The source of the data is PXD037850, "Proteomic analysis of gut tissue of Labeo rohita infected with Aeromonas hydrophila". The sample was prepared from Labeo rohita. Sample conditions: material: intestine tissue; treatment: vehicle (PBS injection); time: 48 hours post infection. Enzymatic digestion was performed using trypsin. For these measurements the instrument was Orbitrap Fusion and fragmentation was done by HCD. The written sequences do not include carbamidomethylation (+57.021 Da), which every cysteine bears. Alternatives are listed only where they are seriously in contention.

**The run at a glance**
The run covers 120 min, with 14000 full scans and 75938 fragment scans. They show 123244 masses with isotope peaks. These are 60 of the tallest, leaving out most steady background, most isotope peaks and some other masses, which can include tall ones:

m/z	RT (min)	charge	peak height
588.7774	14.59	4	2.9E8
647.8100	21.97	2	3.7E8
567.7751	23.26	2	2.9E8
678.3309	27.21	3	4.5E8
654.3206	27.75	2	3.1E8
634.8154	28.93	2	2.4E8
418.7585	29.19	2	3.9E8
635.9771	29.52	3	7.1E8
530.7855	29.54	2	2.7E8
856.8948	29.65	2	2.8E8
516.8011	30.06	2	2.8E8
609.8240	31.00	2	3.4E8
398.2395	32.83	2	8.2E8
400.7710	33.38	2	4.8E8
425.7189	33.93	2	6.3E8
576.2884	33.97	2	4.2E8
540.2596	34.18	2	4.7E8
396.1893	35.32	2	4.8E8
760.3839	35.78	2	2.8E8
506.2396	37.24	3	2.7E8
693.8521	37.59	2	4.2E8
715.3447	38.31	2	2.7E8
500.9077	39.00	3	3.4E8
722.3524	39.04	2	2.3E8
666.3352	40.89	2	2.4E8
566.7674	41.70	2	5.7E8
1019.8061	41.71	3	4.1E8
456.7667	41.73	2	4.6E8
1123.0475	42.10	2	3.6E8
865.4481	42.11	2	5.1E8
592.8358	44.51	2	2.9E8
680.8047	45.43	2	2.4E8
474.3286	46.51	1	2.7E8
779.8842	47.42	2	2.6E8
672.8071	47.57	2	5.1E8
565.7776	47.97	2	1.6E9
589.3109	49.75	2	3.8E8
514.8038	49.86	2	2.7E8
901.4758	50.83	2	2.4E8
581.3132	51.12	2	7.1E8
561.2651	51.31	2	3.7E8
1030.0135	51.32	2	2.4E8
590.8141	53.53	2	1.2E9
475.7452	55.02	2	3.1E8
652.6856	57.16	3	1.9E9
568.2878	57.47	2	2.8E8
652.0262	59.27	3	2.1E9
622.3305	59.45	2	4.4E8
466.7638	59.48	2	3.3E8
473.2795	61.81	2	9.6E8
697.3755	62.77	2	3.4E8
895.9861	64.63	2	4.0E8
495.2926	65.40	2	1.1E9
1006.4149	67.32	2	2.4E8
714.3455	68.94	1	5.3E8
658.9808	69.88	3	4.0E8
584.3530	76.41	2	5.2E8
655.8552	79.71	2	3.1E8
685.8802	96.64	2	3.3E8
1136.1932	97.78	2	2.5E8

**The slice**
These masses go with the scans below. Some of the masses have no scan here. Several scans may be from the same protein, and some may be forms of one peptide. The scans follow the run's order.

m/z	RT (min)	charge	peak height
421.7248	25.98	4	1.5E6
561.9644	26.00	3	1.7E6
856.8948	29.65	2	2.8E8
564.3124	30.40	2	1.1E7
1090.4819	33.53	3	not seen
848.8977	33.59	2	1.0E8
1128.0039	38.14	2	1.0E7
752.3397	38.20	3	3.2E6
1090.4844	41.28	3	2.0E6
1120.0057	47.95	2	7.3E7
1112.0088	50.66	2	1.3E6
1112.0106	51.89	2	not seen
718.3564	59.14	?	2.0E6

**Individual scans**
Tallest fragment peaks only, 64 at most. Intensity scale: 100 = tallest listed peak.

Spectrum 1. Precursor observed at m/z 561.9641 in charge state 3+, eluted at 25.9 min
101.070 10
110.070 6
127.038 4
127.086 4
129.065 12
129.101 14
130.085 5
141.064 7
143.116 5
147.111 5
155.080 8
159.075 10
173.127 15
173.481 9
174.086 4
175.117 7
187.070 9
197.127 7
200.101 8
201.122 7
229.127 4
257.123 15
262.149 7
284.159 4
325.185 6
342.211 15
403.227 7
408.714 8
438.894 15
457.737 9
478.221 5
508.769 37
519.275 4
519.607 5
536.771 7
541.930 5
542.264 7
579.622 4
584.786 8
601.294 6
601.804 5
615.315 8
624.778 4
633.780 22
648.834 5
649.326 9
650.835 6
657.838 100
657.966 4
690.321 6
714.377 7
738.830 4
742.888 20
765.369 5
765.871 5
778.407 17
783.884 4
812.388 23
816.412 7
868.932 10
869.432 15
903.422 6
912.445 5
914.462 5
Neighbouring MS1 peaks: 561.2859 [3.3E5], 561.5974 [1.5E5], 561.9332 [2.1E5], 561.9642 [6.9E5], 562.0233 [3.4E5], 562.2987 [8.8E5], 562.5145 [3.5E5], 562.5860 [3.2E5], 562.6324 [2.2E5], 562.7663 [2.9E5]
Top candidate: GAAGLP[+15.9949]GLKGDRGDQGAK
Reliability: 0.35
Next best: anything else (0.65)
Source protein: Collagen alpha-1(I) chain (H4Q32_010349, A0ABQ8MUG8), if the peptide is right
Marked peaks: [(101.070, "a2"), (129.065, "b2"), (129.101, "y1-H2O"), (130.085, "y1-NH3"), (147.111, "y1"), (200.101, "b3"), (201.122, "y2-NH3"), (229.127, "a4"), (257.123, "b4"), (284.159, "internal-GLP[+15.9949]"), (403.227, "y4"), (519.275, "y16³⁺"), (519.607, "y16³⁺ 13C"), (648.834, "y13-H2O²⁺"), (649.326, "y13-NH3²⁺"), (657.838, "y13²⁺"), (714.377, "y14²⁺"), (742.888, "y15²⁺"), (778.407, "y16²⁺"), (903.422, "y9")]

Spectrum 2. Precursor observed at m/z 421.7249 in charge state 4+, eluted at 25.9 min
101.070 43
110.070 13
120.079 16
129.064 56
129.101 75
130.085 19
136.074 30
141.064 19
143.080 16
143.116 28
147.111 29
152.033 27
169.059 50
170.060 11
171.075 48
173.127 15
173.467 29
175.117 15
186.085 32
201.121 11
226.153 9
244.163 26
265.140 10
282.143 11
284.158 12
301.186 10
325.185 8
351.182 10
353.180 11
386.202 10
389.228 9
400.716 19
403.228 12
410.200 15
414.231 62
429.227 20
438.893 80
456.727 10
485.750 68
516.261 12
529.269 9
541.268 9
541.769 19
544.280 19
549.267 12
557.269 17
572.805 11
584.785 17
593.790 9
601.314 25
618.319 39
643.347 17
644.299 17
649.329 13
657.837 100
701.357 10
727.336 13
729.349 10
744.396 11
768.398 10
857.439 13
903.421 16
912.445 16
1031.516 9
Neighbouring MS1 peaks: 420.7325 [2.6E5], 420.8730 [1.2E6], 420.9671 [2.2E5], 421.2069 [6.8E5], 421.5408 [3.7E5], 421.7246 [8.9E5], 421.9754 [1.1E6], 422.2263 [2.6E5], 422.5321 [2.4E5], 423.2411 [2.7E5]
Top candidate: GAAGLP[+15.9949]GLKGDRGDQGAK
Reliability: 0.40
Next best: anything else (0.60)
Source protein: Collagen alpha-1(I) chain (H4Q32_010349, A0ABQ8MUG8), if the peptide is right
Marked peaks: [(101.070, "a2"), (129.064, "b2"), (129.101, "y1-H2O"), (130.085, "y1-NH3"), (147.111, "y1"), (201.121, "y2-NH3"), (284.158, "internal-GLP[+15.9949]"), (386.202, "y4-NH3"), (403.228, "y4"), (414.231, "internal-LKGD"), (438.893, "y13³⁺"), (516.261, "y10²⁺"), (557.269, "y6-H2O"), (572.805, "y11²⁺"), (601.314, "y12²⁺"), (649.329, "y13-NH3²⁺"), (657.837, "y13²⁺"), (903.421, "y9"), (1031.516, "y10")]

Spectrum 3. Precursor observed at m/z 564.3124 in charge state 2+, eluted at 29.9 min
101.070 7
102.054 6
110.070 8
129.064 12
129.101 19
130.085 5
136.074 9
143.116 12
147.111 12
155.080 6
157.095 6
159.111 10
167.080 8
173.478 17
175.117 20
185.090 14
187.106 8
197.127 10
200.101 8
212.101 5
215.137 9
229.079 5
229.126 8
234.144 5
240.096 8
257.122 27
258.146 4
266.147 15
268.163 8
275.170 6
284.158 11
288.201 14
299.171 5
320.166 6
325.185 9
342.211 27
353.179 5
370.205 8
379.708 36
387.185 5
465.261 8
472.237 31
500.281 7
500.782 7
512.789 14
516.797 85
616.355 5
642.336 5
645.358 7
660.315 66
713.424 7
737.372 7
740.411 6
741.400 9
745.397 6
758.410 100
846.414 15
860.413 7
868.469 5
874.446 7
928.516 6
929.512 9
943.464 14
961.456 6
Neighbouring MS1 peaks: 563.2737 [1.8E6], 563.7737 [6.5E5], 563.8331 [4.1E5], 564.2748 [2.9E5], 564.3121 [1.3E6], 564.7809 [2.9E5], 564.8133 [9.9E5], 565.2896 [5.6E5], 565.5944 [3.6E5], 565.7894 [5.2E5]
Top candidate: GAAGLP[+15.9949]GLKGDR
Reliability: 0.90
Source protein: Collagen alpha-1(I) chain (H4Q32_010349, A0ABQ8MUG8)
Marked peaks: [(101.070, "a2"), (129.064, "b2"), (175.117, "y1"), (200.101, "b3"), (229.126, "a4"), (257.122, "b4"), (284.158, "internal-GLP[+15.9949]"), (342.211, "a5"), (370.205, "b5"), (379.708, "y7²⁺"), (500.281, "y10²⁺"), (500.782, "y10²⁺ 13C"), (645.358, "y6"), (758.410, "y7"), (928.516, "y9")]

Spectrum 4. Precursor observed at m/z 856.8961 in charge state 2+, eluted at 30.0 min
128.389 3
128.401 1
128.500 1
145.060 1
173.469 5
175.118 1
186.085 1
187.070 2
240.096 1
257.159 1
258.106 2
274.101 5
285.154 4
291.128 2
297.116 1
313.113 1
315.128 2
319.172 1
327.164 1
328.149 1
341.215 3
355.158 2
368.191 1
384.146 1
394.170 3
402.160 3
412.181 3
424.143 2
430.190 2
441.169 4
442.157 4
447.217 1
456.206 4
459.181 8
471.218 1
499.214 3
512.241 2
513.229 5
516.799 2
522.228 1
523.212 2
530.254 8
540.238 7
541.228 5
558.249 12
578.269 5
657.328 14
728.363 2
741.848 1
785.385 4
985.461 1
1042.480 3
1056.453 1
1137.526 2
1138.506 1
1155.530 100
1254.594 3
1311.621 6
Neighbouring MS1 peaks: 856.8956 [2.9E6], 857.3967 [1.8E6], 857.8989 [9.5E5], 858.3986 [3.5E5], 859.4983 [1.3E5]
Top candidate: SGEQGVP[+15.9949]GEAGAP[+15.9949]GPAGSR
Reliability: 0.70
Next best: anything else (0.30)
Source protein: Collagen alpha-1(I) chain (H4Q32_010349, A0ABQ8MUG8), if the peptide is right
Marked peaks: [(145.060, "b2"), (175.118, "y1"), (186.085, "internal-QG"), (187.070, "internal-GE"), (240.096, "internal-EQ-H2O"), (258.106, "internal-EQ"), (274.101, "b3"), (285.154, "internal-QGV"), (297.116, "internal-GEQ-H2O"), (315.128, "internal-GEQ"), (319.172, "y3"), (327.164, "internal-GVP[+15.9949]G"), (384.146, "b4-H2O"), (402.160, "b4"), (441.169, "b5-H2O"), (442.157, "b5-NH3"), (459.181, "b5"), (499.214, "internal-P[+15.9949]GEAGA"), (513.229, "y12-NH3²⁺"), (530.254, "a6"), (540.238, "b6-H2O"), (558.249, "b6"), (578.269, "y13²⁺"), (657.328, "y7"), (728.363, "y8"), (785.385, "y9"), (985.461, "y11"), (1042.480, "y12"), (1056.453, "b12"), (1137.526, "y13-H2O"), (1138.506, "y13-NH3"), (1155.530, "y13"), (1254.594, "y14"), (1311.621, "y15")]

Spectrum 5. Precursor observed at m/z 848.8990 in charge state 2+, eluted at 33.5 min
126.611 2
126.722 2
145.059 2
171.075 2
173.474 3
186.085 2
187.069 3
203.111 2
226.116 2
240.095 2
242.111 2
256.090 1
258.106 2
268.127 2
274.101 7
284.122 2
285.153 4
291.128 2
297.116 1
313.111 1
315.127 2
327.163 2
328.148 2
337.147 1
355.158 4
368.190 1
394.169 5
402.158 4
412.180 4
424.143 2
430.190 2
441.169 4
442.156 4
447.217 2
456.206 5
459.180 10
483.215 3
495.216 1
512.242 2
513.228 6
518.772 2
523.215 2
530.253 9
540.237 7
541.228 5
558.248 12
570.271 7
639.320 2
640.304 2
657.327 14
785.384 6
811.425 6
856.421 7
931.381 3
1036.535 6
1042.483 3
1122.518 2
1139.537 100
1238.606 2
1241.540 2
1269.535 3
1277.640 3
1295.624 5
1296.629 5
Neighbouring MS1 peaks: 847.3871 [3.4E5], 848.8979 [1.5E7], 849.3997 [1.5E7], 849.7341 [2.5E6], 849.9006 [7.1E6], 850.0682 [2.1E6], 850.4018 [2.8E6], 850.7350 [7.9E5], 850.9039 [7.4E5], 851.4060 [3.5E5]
Top candidate: SGEQGVPGEAGAP[+15.9949]GPAGSR
Reliability: 0.65
Next best: anything else (0.35)
Source protein: Collagen alpha-1(I) chain (H4Q32_010349, A0ABQ8MUG8), if the peptide is right
Marked peaks: [(145.059, "b2"), (171.075, "internal-P[+15.9949]G"), (186.085, "internal-QG"), (187.069, "internal-GE"), (226.116, "internal-GPA"), (240.095, "internal-EQ-H2O"), (242.111, "internal-GAP[+15.9949]"), (256.090, "b3-H2O"), (258.106, "internal-EQ"), (268.127, "internal-P[+15.9949]GP"), (274.101, "b3"), (284.122, "internal-PGE"), (285.153, "internal-QGV"), (297.116, "internal-GEQ-H2O"), (315.127, "internal-GEQ"), (355.158, "internal-PGEA"), (402.158, "b4"), (412.180, "internal-PGEAG"), (441.169, "b5-H2O"), (442.156, "b5-NH3"), (459.180, "b5"), (483.215, "internal-PGEAGA"), (513.228, "y12-NH3²⁺"), (530.253, "a6"), (540.237, "b6-H2O"), (558.248, "b6"), (570.271, "y13²⁺"), (639.320, "y7-H2O"), (640.304, "y7-NH3"), (657.327, "y7"), (785.384, "y9"), (856.421, "y10"), (1042.483, "y12"), (1122.518, "y13-NH3"), (1139.537, "y13"), (1238.606, "y14"), (1295.624, "y15"), (1296.629, "y15 13C")]

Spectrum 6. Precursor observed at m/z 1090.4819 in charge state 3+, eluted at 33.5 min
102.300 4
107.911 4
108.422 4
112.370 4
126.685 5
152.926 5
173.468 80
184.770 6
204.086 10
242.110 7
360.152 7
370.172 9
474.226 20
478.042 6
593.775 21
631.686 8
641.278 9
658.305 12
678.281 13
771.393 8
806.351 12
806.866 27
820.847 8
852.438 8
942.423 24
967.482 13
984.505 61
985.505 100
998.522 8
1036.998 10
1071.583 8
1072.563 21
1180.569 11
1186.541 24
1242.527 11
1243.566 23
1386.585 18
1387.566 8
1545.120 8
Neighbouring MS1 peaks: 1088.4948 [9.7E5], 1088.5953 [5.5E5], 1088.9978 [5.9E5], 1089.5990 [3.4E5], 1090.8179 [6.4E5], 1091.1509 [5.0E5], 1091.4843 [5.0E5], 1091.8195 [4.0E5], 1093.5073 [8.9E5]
Top candidate: GSP[+15.9949]GASGNDGAKGDAGAP[+15.9949]GTP[+15.9949]GAQGPP[+15.9949]GLQGM[+15.9949]P[+15.9949]GER
Reliability: 0.30
Next best: anything else (0.70)
Source protein: Collagen alpha-1(I) chain (H4Q32_010349, A0ABQ8MUG8), if the peptide is right
Marked peaks: [(242.110, "internal-P[+15.9949]GA"), (370.172, "internal-P[+15.9949]GAQ"), (474.226, "y4"), (593.775, "y11²⁺"), (678.281, "y6"), (806.866, "y16²⁺"), (942.423, "y19²⁺"), (1186.541, "y11"), (1243.566, "y12"), (1386.585, "b17")]

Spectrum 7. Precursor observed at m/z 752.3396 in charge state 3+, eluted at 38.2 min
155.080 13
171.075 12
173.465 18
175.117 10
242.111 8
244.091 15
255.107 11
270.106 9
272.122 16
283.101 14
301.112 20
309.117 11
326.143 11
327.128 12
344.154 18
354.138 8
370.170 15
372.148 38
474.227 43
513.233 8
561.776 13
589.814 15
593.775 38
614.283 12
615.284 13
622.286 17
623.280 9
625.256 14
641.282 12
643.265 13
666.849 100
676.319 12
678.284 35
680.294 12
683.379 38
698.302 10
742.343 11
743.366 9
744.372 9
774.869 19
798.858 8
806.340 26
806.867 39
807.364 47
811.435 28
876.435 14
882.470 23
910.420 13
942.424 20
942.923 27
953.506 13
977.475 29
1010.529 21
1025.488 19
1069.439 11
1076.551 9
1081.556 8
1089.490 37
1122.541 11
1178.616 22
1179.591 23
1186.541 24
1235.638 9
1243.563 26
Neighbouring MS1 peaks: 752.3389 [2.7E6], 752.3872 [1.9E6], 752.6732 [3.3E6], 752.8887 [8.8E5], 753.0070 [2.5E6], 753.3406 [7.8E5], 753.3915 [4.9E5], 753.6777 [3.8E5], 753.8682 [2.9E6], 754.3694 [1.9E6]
Top candidate: GDAGAP[+15.9949]GTP[+15.9949]GAQGPP[+15.9949]GLQGM[+15.9949]P[+15.9949]GER
Reliability: 0.40
Next best: anything else (0.60)
Source protein: Collagen alpha-1(I) chain (H4Q32_010349, A0ABQ8MUG8), if the peptide is right
Marked peaks: [(175.117, "y1"), (242.111, "internal-GAP[+15.9949]"), (244.091, "b3"), (272.122, "internal-P[+15.9949]GT"), (283.101, "b4-H2O"), (301.112, "b4"), (344.154, "y3-NH3"), (354.138, "b5-H2O"), (370.170, "internal-P[+15.9949]GAQ"), (372.148, "b5"), (474.227, "y4"), (561.776, "y11-CH4SO²⁺"), (593.775, "y11²⁺"), (614.283, "y6-CH4SO"), (622.286, "y12²⁺"), (625.256, "b8-H2O"), (643.265, "b8"), (678.284, "y6"), (742.343, "y7-CH4SO"), (774.869, "y16-CH4SO²⁺"), (806.340, "y7"), (806.867, "y16²⁺"), (807.364, "y16²⁺ 13C"), (910.420, "y19-CH4SO²⁺"), (942.424, "y19²⁺"), (942.923, "y19²⁺ 13C"), (1025.488, "y10-CH4SO"), (1069.439, "b13"), (1089.490, "y10"), (1122.541, "y11-CH4SO"), (1186.541, "y11"), (1243.563, "y12")]

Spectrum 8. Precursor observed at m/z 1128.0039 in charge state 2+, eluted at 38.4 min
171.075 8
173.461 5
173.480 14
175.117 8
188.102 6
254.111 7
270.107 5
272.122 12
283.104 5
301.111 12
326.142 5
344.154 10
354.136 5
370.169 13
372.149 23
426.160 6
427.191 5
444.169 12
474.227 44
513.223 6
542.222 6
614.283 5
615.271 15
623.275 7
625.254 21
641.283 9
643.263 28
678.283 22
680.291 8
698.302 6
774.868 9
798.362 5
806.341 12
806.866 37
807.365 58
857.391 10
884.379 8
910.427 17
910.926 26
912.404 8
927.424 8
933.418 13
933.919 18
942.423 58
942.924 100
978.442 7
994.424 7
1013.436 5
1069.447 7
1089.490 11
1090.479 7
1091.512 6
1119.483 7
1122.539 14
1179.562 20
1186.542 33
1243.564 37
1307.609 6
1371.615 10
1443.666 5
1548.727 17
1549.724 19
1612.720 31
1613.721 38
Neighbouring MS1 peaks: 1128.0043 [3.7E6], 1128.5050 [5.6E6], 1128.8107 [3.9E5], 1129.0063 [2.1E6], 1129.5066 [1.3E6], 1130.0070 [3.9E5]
Top candidate: GDAGAP[+15.9949]GTP[+15.9949]GAQGPP[+15.9949]GLQGM[+15.9949]P[+15.9949]GER
Reliability: 0.75
Next best: anything else (0.25)
Source protein: Collagen alpha-1(I) chain (H4Q32_010349, A0ABQ8MUG8), if the peptide is right
Marked peaks: [(171.075, "internal-P[+15.9949]G"), (175.117, "y1"), (254.111, "internal-P[+15.9949]GT-H2O"), (272.122, "internal-P[+15.9949]GT"), (283.104, "b4-H2O"), (301.111, "b4"), (344.154, "y3-NH3"), (354.136, "b5-H2O"), (370.169, "internal-P[+15.9949]GAQ"), (372.149, "b5"), (427.191, "internal-P[+15.9949]GAQG"), (474.227, "y4"), (513.223, "internal-P[+15.9949]GTP[+15.9949]GA"), (542.222, "b7"), (614.283, "y6-CH4SO"), (615.271, "a8"), (625.254, "b8-H2O"), (643.263, "b8"), (678.283, "y6"), (774.868, "y16-CH4SO²⁺"), (806.341, "y7"), (806.866, "y16²⁺"), (807.365, "y16²⁺ 13C"), (857.391, "y17²⁺"), (910.427, "y19-CH4SO²⁺"), (910.926, "y19-CH4SO²⁺ 13C"), (933.418, "y19-H2O²⁺"), (933.919, "y19-NH3²⁺"), (942.423, "y19²⁺"), (942.924, "y19²⁺ 13C"), (994.424, "b12-H2O"), (1069.447, "b13"), (1089.490, "y10"), (1090.479, "y23-H2O²⁺"), (1119.483, "parent-NH3²⁺"), (1122.539, "y11-CH4SO"), (1179.562, "y12-CH4SO"), (1186.542, "y11"), (1243.564, "y12"), (1371.615, "y13"), (1548.727, "y16-CH4SO"), (1549.724, "y16-CH4SO 13C"), (1612.720, "y16"), (1613.721, "y16 13C")]

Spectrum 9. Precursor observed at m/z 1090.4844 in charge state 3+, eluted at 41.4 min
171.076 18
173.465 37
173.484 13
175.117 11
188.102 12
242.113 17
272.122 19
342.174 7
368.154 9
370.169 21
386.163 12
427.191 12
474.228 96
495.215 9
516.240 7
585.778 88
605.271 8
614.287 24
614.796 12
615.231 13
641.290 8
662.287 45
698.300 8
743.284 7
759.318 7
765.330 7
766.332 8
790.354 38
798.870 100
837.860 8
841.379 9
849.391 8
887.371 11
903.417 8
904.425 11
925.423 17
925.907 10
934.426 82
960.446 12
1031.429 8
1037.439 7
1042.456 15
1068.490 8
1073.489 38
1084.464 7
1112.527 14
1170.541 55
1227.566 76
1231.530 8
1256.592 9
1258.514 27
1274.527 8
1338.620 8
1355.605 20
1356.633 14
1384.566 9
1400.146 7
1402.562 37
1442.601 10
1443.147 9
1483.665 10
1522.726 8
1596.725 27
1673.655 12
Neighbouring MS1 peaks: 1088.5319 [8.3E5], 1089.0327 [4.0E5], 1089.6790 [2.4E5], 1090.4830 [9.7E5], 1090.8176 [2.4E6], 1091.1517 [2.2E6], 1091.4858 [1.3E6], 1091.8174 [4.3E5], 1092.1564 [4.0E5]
Top candidate: no peptide assigned

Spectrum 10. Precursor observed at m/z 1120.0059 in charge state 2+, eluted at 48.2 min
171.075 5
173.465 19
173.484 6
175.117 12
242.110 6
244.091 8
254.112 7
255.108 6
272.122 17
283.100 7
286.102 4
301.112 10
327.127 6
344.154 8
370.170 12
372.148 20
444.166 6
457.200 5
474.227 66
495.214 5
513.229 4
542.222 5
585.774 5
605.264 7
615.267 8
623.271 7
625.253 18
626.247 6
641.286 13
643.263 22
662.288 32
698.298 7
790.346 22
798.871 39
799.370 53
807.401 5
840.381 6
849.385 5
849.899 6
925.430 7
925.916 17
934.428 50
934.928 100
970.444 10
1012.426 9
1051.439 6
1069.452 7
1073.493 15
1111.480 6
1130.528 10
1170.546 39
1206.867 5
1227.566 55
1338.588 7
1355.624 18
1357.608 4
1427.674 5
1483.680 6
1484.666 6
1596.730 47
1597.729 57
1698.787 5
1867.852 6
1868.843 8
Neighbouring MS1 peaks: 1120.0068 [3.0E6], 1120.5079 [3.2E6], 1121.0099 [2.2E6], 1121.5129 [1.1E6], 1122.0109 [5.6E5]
Top candidate: GDAGAP[+15.9949]GTP[+15.9949]GAQGPP[+15.9949]GLQGMP[+15.9949]GER
Reliability: 0.75
Next best: anything else (0.25)
Source protein: Collagen alpha-1(I) chain (H4Q32_010349, A0ABQ8MUG8), if the peptide is right
Marked peaks: [(171.075, "internal-P[+15.9949]G"), (175.117, "y1"), (242.110, "internal-GAP[+15.9949]"), (244.091, "b3"), (254.112, "internal-P[+15.9949]GT-H2O"), (272.122, "internal-P[+15.9949]GT"), (283.100, "b4-H2O"), (301.112, "b4"), (344.154, "y3-NH3"), (370.170, "internal-P[+15.9949]GAQ"), (372.148, "b5"), (457.200, "y4-NH3"), (474.227, "y4"), (513.229, "internal-P[+15.9949]GTP[+15.9949]GA"), (542.222, "b7"), (605.264, "y5"), (615.267, "a8"), (625.253, "b8-H2O"), (643.263, "b8"), (662.288, "y6"), (790.346, "y7"), (798.871, "y16²⁺"), (799.370, "y16²⁺ 13C"), (840.381, "y17-H2O²⁺"), (849.385, "y17²⁺"), (925.430, "y19-H2O²⁺"), (925.916, "y19-NH3²⁺"), (934.428, "y19²⁺"), (934.928, "y19²⁺ 13C"), (1012.426, "b12"), (1051.439, "b13-H2O"), (1069.452, "b13"), (1073.493, "y10"), (1111.480, "parent-NH3²⁺"), (1170.546, "y11"), (1227.566, "y12"), (1338.588, "y13-NH3"), (1355.624, "y13"), (1483.680, "y15"), (1596.730, "y16"), (1597.729, "y16 13C"), (1867.852, "y19"), (1868.843, "y19 13C")]

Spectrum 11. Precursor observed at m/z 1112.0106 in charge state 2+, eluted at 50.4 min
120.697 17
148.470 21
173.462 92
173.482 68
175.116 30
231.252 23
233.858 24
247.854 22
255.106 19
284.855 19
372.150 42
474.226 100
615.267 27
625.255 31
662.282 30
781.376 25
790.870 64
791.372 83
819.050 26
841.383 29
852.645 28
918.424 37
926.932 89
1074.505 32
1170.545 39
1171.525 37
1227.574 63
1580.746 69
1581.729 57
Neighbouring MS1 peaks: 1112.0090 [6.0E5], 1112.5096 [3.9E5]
Top candidate: GDAGAP[+15.9949]GTPGAQGPP[+15.9949]GLQGMP[+15.9949]GER
Reliability: 0.35
Next best: anything else (0.65)
Source protein: Collagen alpha-1(I) chain (H4Q32_010349, A0ABQ8MUG8), if the peptide is right
Marked peaks: [(175.116, "y1"), (372.150, "b5"), (474.226, "y4"), (625.255, "b8-H2O"), (662.282, "y6"), (790.870, "y16²⁺"), (791.372, "y16²⁺ 13C"), (841.383, "y17²⁺"), (1074.505, "y23-H2O²⁺"), (1170.545, "y11"), (1227.574, "y12"), (1580.746, "y16")]

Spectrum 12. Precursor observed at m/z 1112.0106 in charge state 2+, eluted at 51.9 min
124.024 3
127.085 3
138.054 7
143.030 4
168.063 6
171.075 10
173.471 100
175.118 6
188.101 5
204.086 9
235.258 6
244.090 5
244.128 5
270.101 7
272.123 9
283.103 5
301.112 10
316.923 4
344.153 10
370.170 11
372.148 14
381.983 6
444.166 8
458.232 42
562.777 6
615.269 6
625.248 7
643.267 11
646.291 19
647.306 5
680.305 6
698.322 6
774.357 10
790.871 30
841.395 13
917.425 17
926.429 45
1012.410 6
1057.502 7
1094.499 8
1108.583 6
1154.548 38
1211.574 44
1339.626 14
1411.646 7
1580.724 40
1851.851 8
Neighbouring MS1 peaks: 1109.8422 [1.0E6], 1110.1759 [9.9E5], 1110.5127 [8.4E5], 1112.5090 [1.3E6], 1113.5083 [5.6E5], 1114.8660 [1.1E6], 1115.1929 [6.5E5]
Top candidate: GDAGAP[+15.9949]GTP[+15.9949]GAQGPP[+15.9949]GLQGMPGER
Reliability: 0.70
Next best: anything else (0.30)
Source protein: Collagen alpha-1(I) chain (H4Q32_010349, A0ABQ8MUG8), if the peptide is right
Marked peaks: [(171.075, "internal-P[+15.9949]G"), (175.118, "y1"), (244.090, "b3"), (272.123, "internal-P[+15.9949]GT"), (283.103, "b4-H2O"), (301.112, "b4"), (344.153, "y3-NH3"), (370.170, "internal-P[+15.9949]GAQ"), (372.148, "b5"), (458.232, "y4"), (615.269, "a8"), (625.248, "b8-H2O"), (643.267, "b8"), (646.291, "y6"), (774.357, "y7"), (790.871, "y16²⁺"), (841.395, "y17²⁺"), (917.425, "y19-H2O²⁺"), (926.429, "y19²⁺"), (1057.502, "y10"), (1154.548, "y11"), (1211.574, "y12"), (1339.626, "y13"), (1580.724, "y16"), (1851.851, "y19")]

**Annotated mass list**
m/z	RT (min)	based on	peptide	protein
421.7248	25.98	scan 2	GAAGLP[+15.9949]GLKGDRGDQGAK (only a guess)	Collagen alpha-1(I) chain (A0ABQ8MUG8), if the peptide is right
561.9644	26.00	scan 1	GAAGLP[+15.9949]GLKGDRGDQGAK (only a guess)	Collagen alpha-1(I) chain (A0ABQ8MUG8), if the peptide is right
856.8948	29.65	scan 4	SGEQGVP[+15.9949]GEAGAP[+15.9949]GPAGSR (uncertain)	Collagen alpha-1(I) chain (A0ABQ8MUG8), if the peptide is right
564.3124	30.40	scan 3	GAAGLP[+15.9949]GLKGDR	Collagen alpha-1(I) chain (A0ABQ8MUG8)
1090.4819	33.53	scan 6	GSP[+15.9949]GASGNDGAKGDAGAP[+15.9949]GTP[+15.9949]GAQGPP[+15.9949]GLQGM[+15.9949]P[+15.9949]GER (only a guess)	Collagen alpha-1(I) chain (A0ABQ8MUG8), if the peptide is right
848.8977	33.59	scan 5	SGEQGVPGEAGAP[+15.9949]GPAGSR (uncertain)	Collagen alpha-1(I) chain (A0ABQ8MUG8), if the peptide is right
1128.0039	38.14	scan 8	GDAGAP[+15.9949]GTP[+15.9949]GAQGPP[+15.9949]GLQGM[+15.9949]P[+15.9949]GER (uncertain)	Collagen alpha-1(I) chain (A0ABQ8MUG8), if the peptide is right
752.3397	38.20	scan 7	GDAGAP[+15.9949]GTP[+15.9949]GAQGPP[+15.9949]GLQGM[+15.9949]P[+15.9949]GER (only a guess)	Collagen alpha-1(I) chain (A0ABQ8MUG8), if the peptide is right
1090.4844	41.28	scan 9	unassigned	-
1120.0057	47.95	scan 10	GDAGAP[+15.9949]GTP[+15.9949]GAQGPP[+15.9949]GLQGMP[+15.9949]GER (uncertain)	Collagen alpha-1(I) chain (A0ABQ8MUG8), if the peptide is right
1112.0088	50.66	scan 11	GDAGAP[+15.9949]GTPGAQGPP[+15.9949]GLQGMP[+15.9949]GER (only a guess)	Collagen alpha-1(I) chain (A0ABQ8MUG8), if the peptide is right
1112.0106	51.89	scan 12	GDAGAP[+15.9949]GTP[+15.9949]GAQGPP[+15.9949]GLQGMPGER (uncertain)	Collagen alpha-1(I) chain (A0ABQ8MUG8), if the peptide is right
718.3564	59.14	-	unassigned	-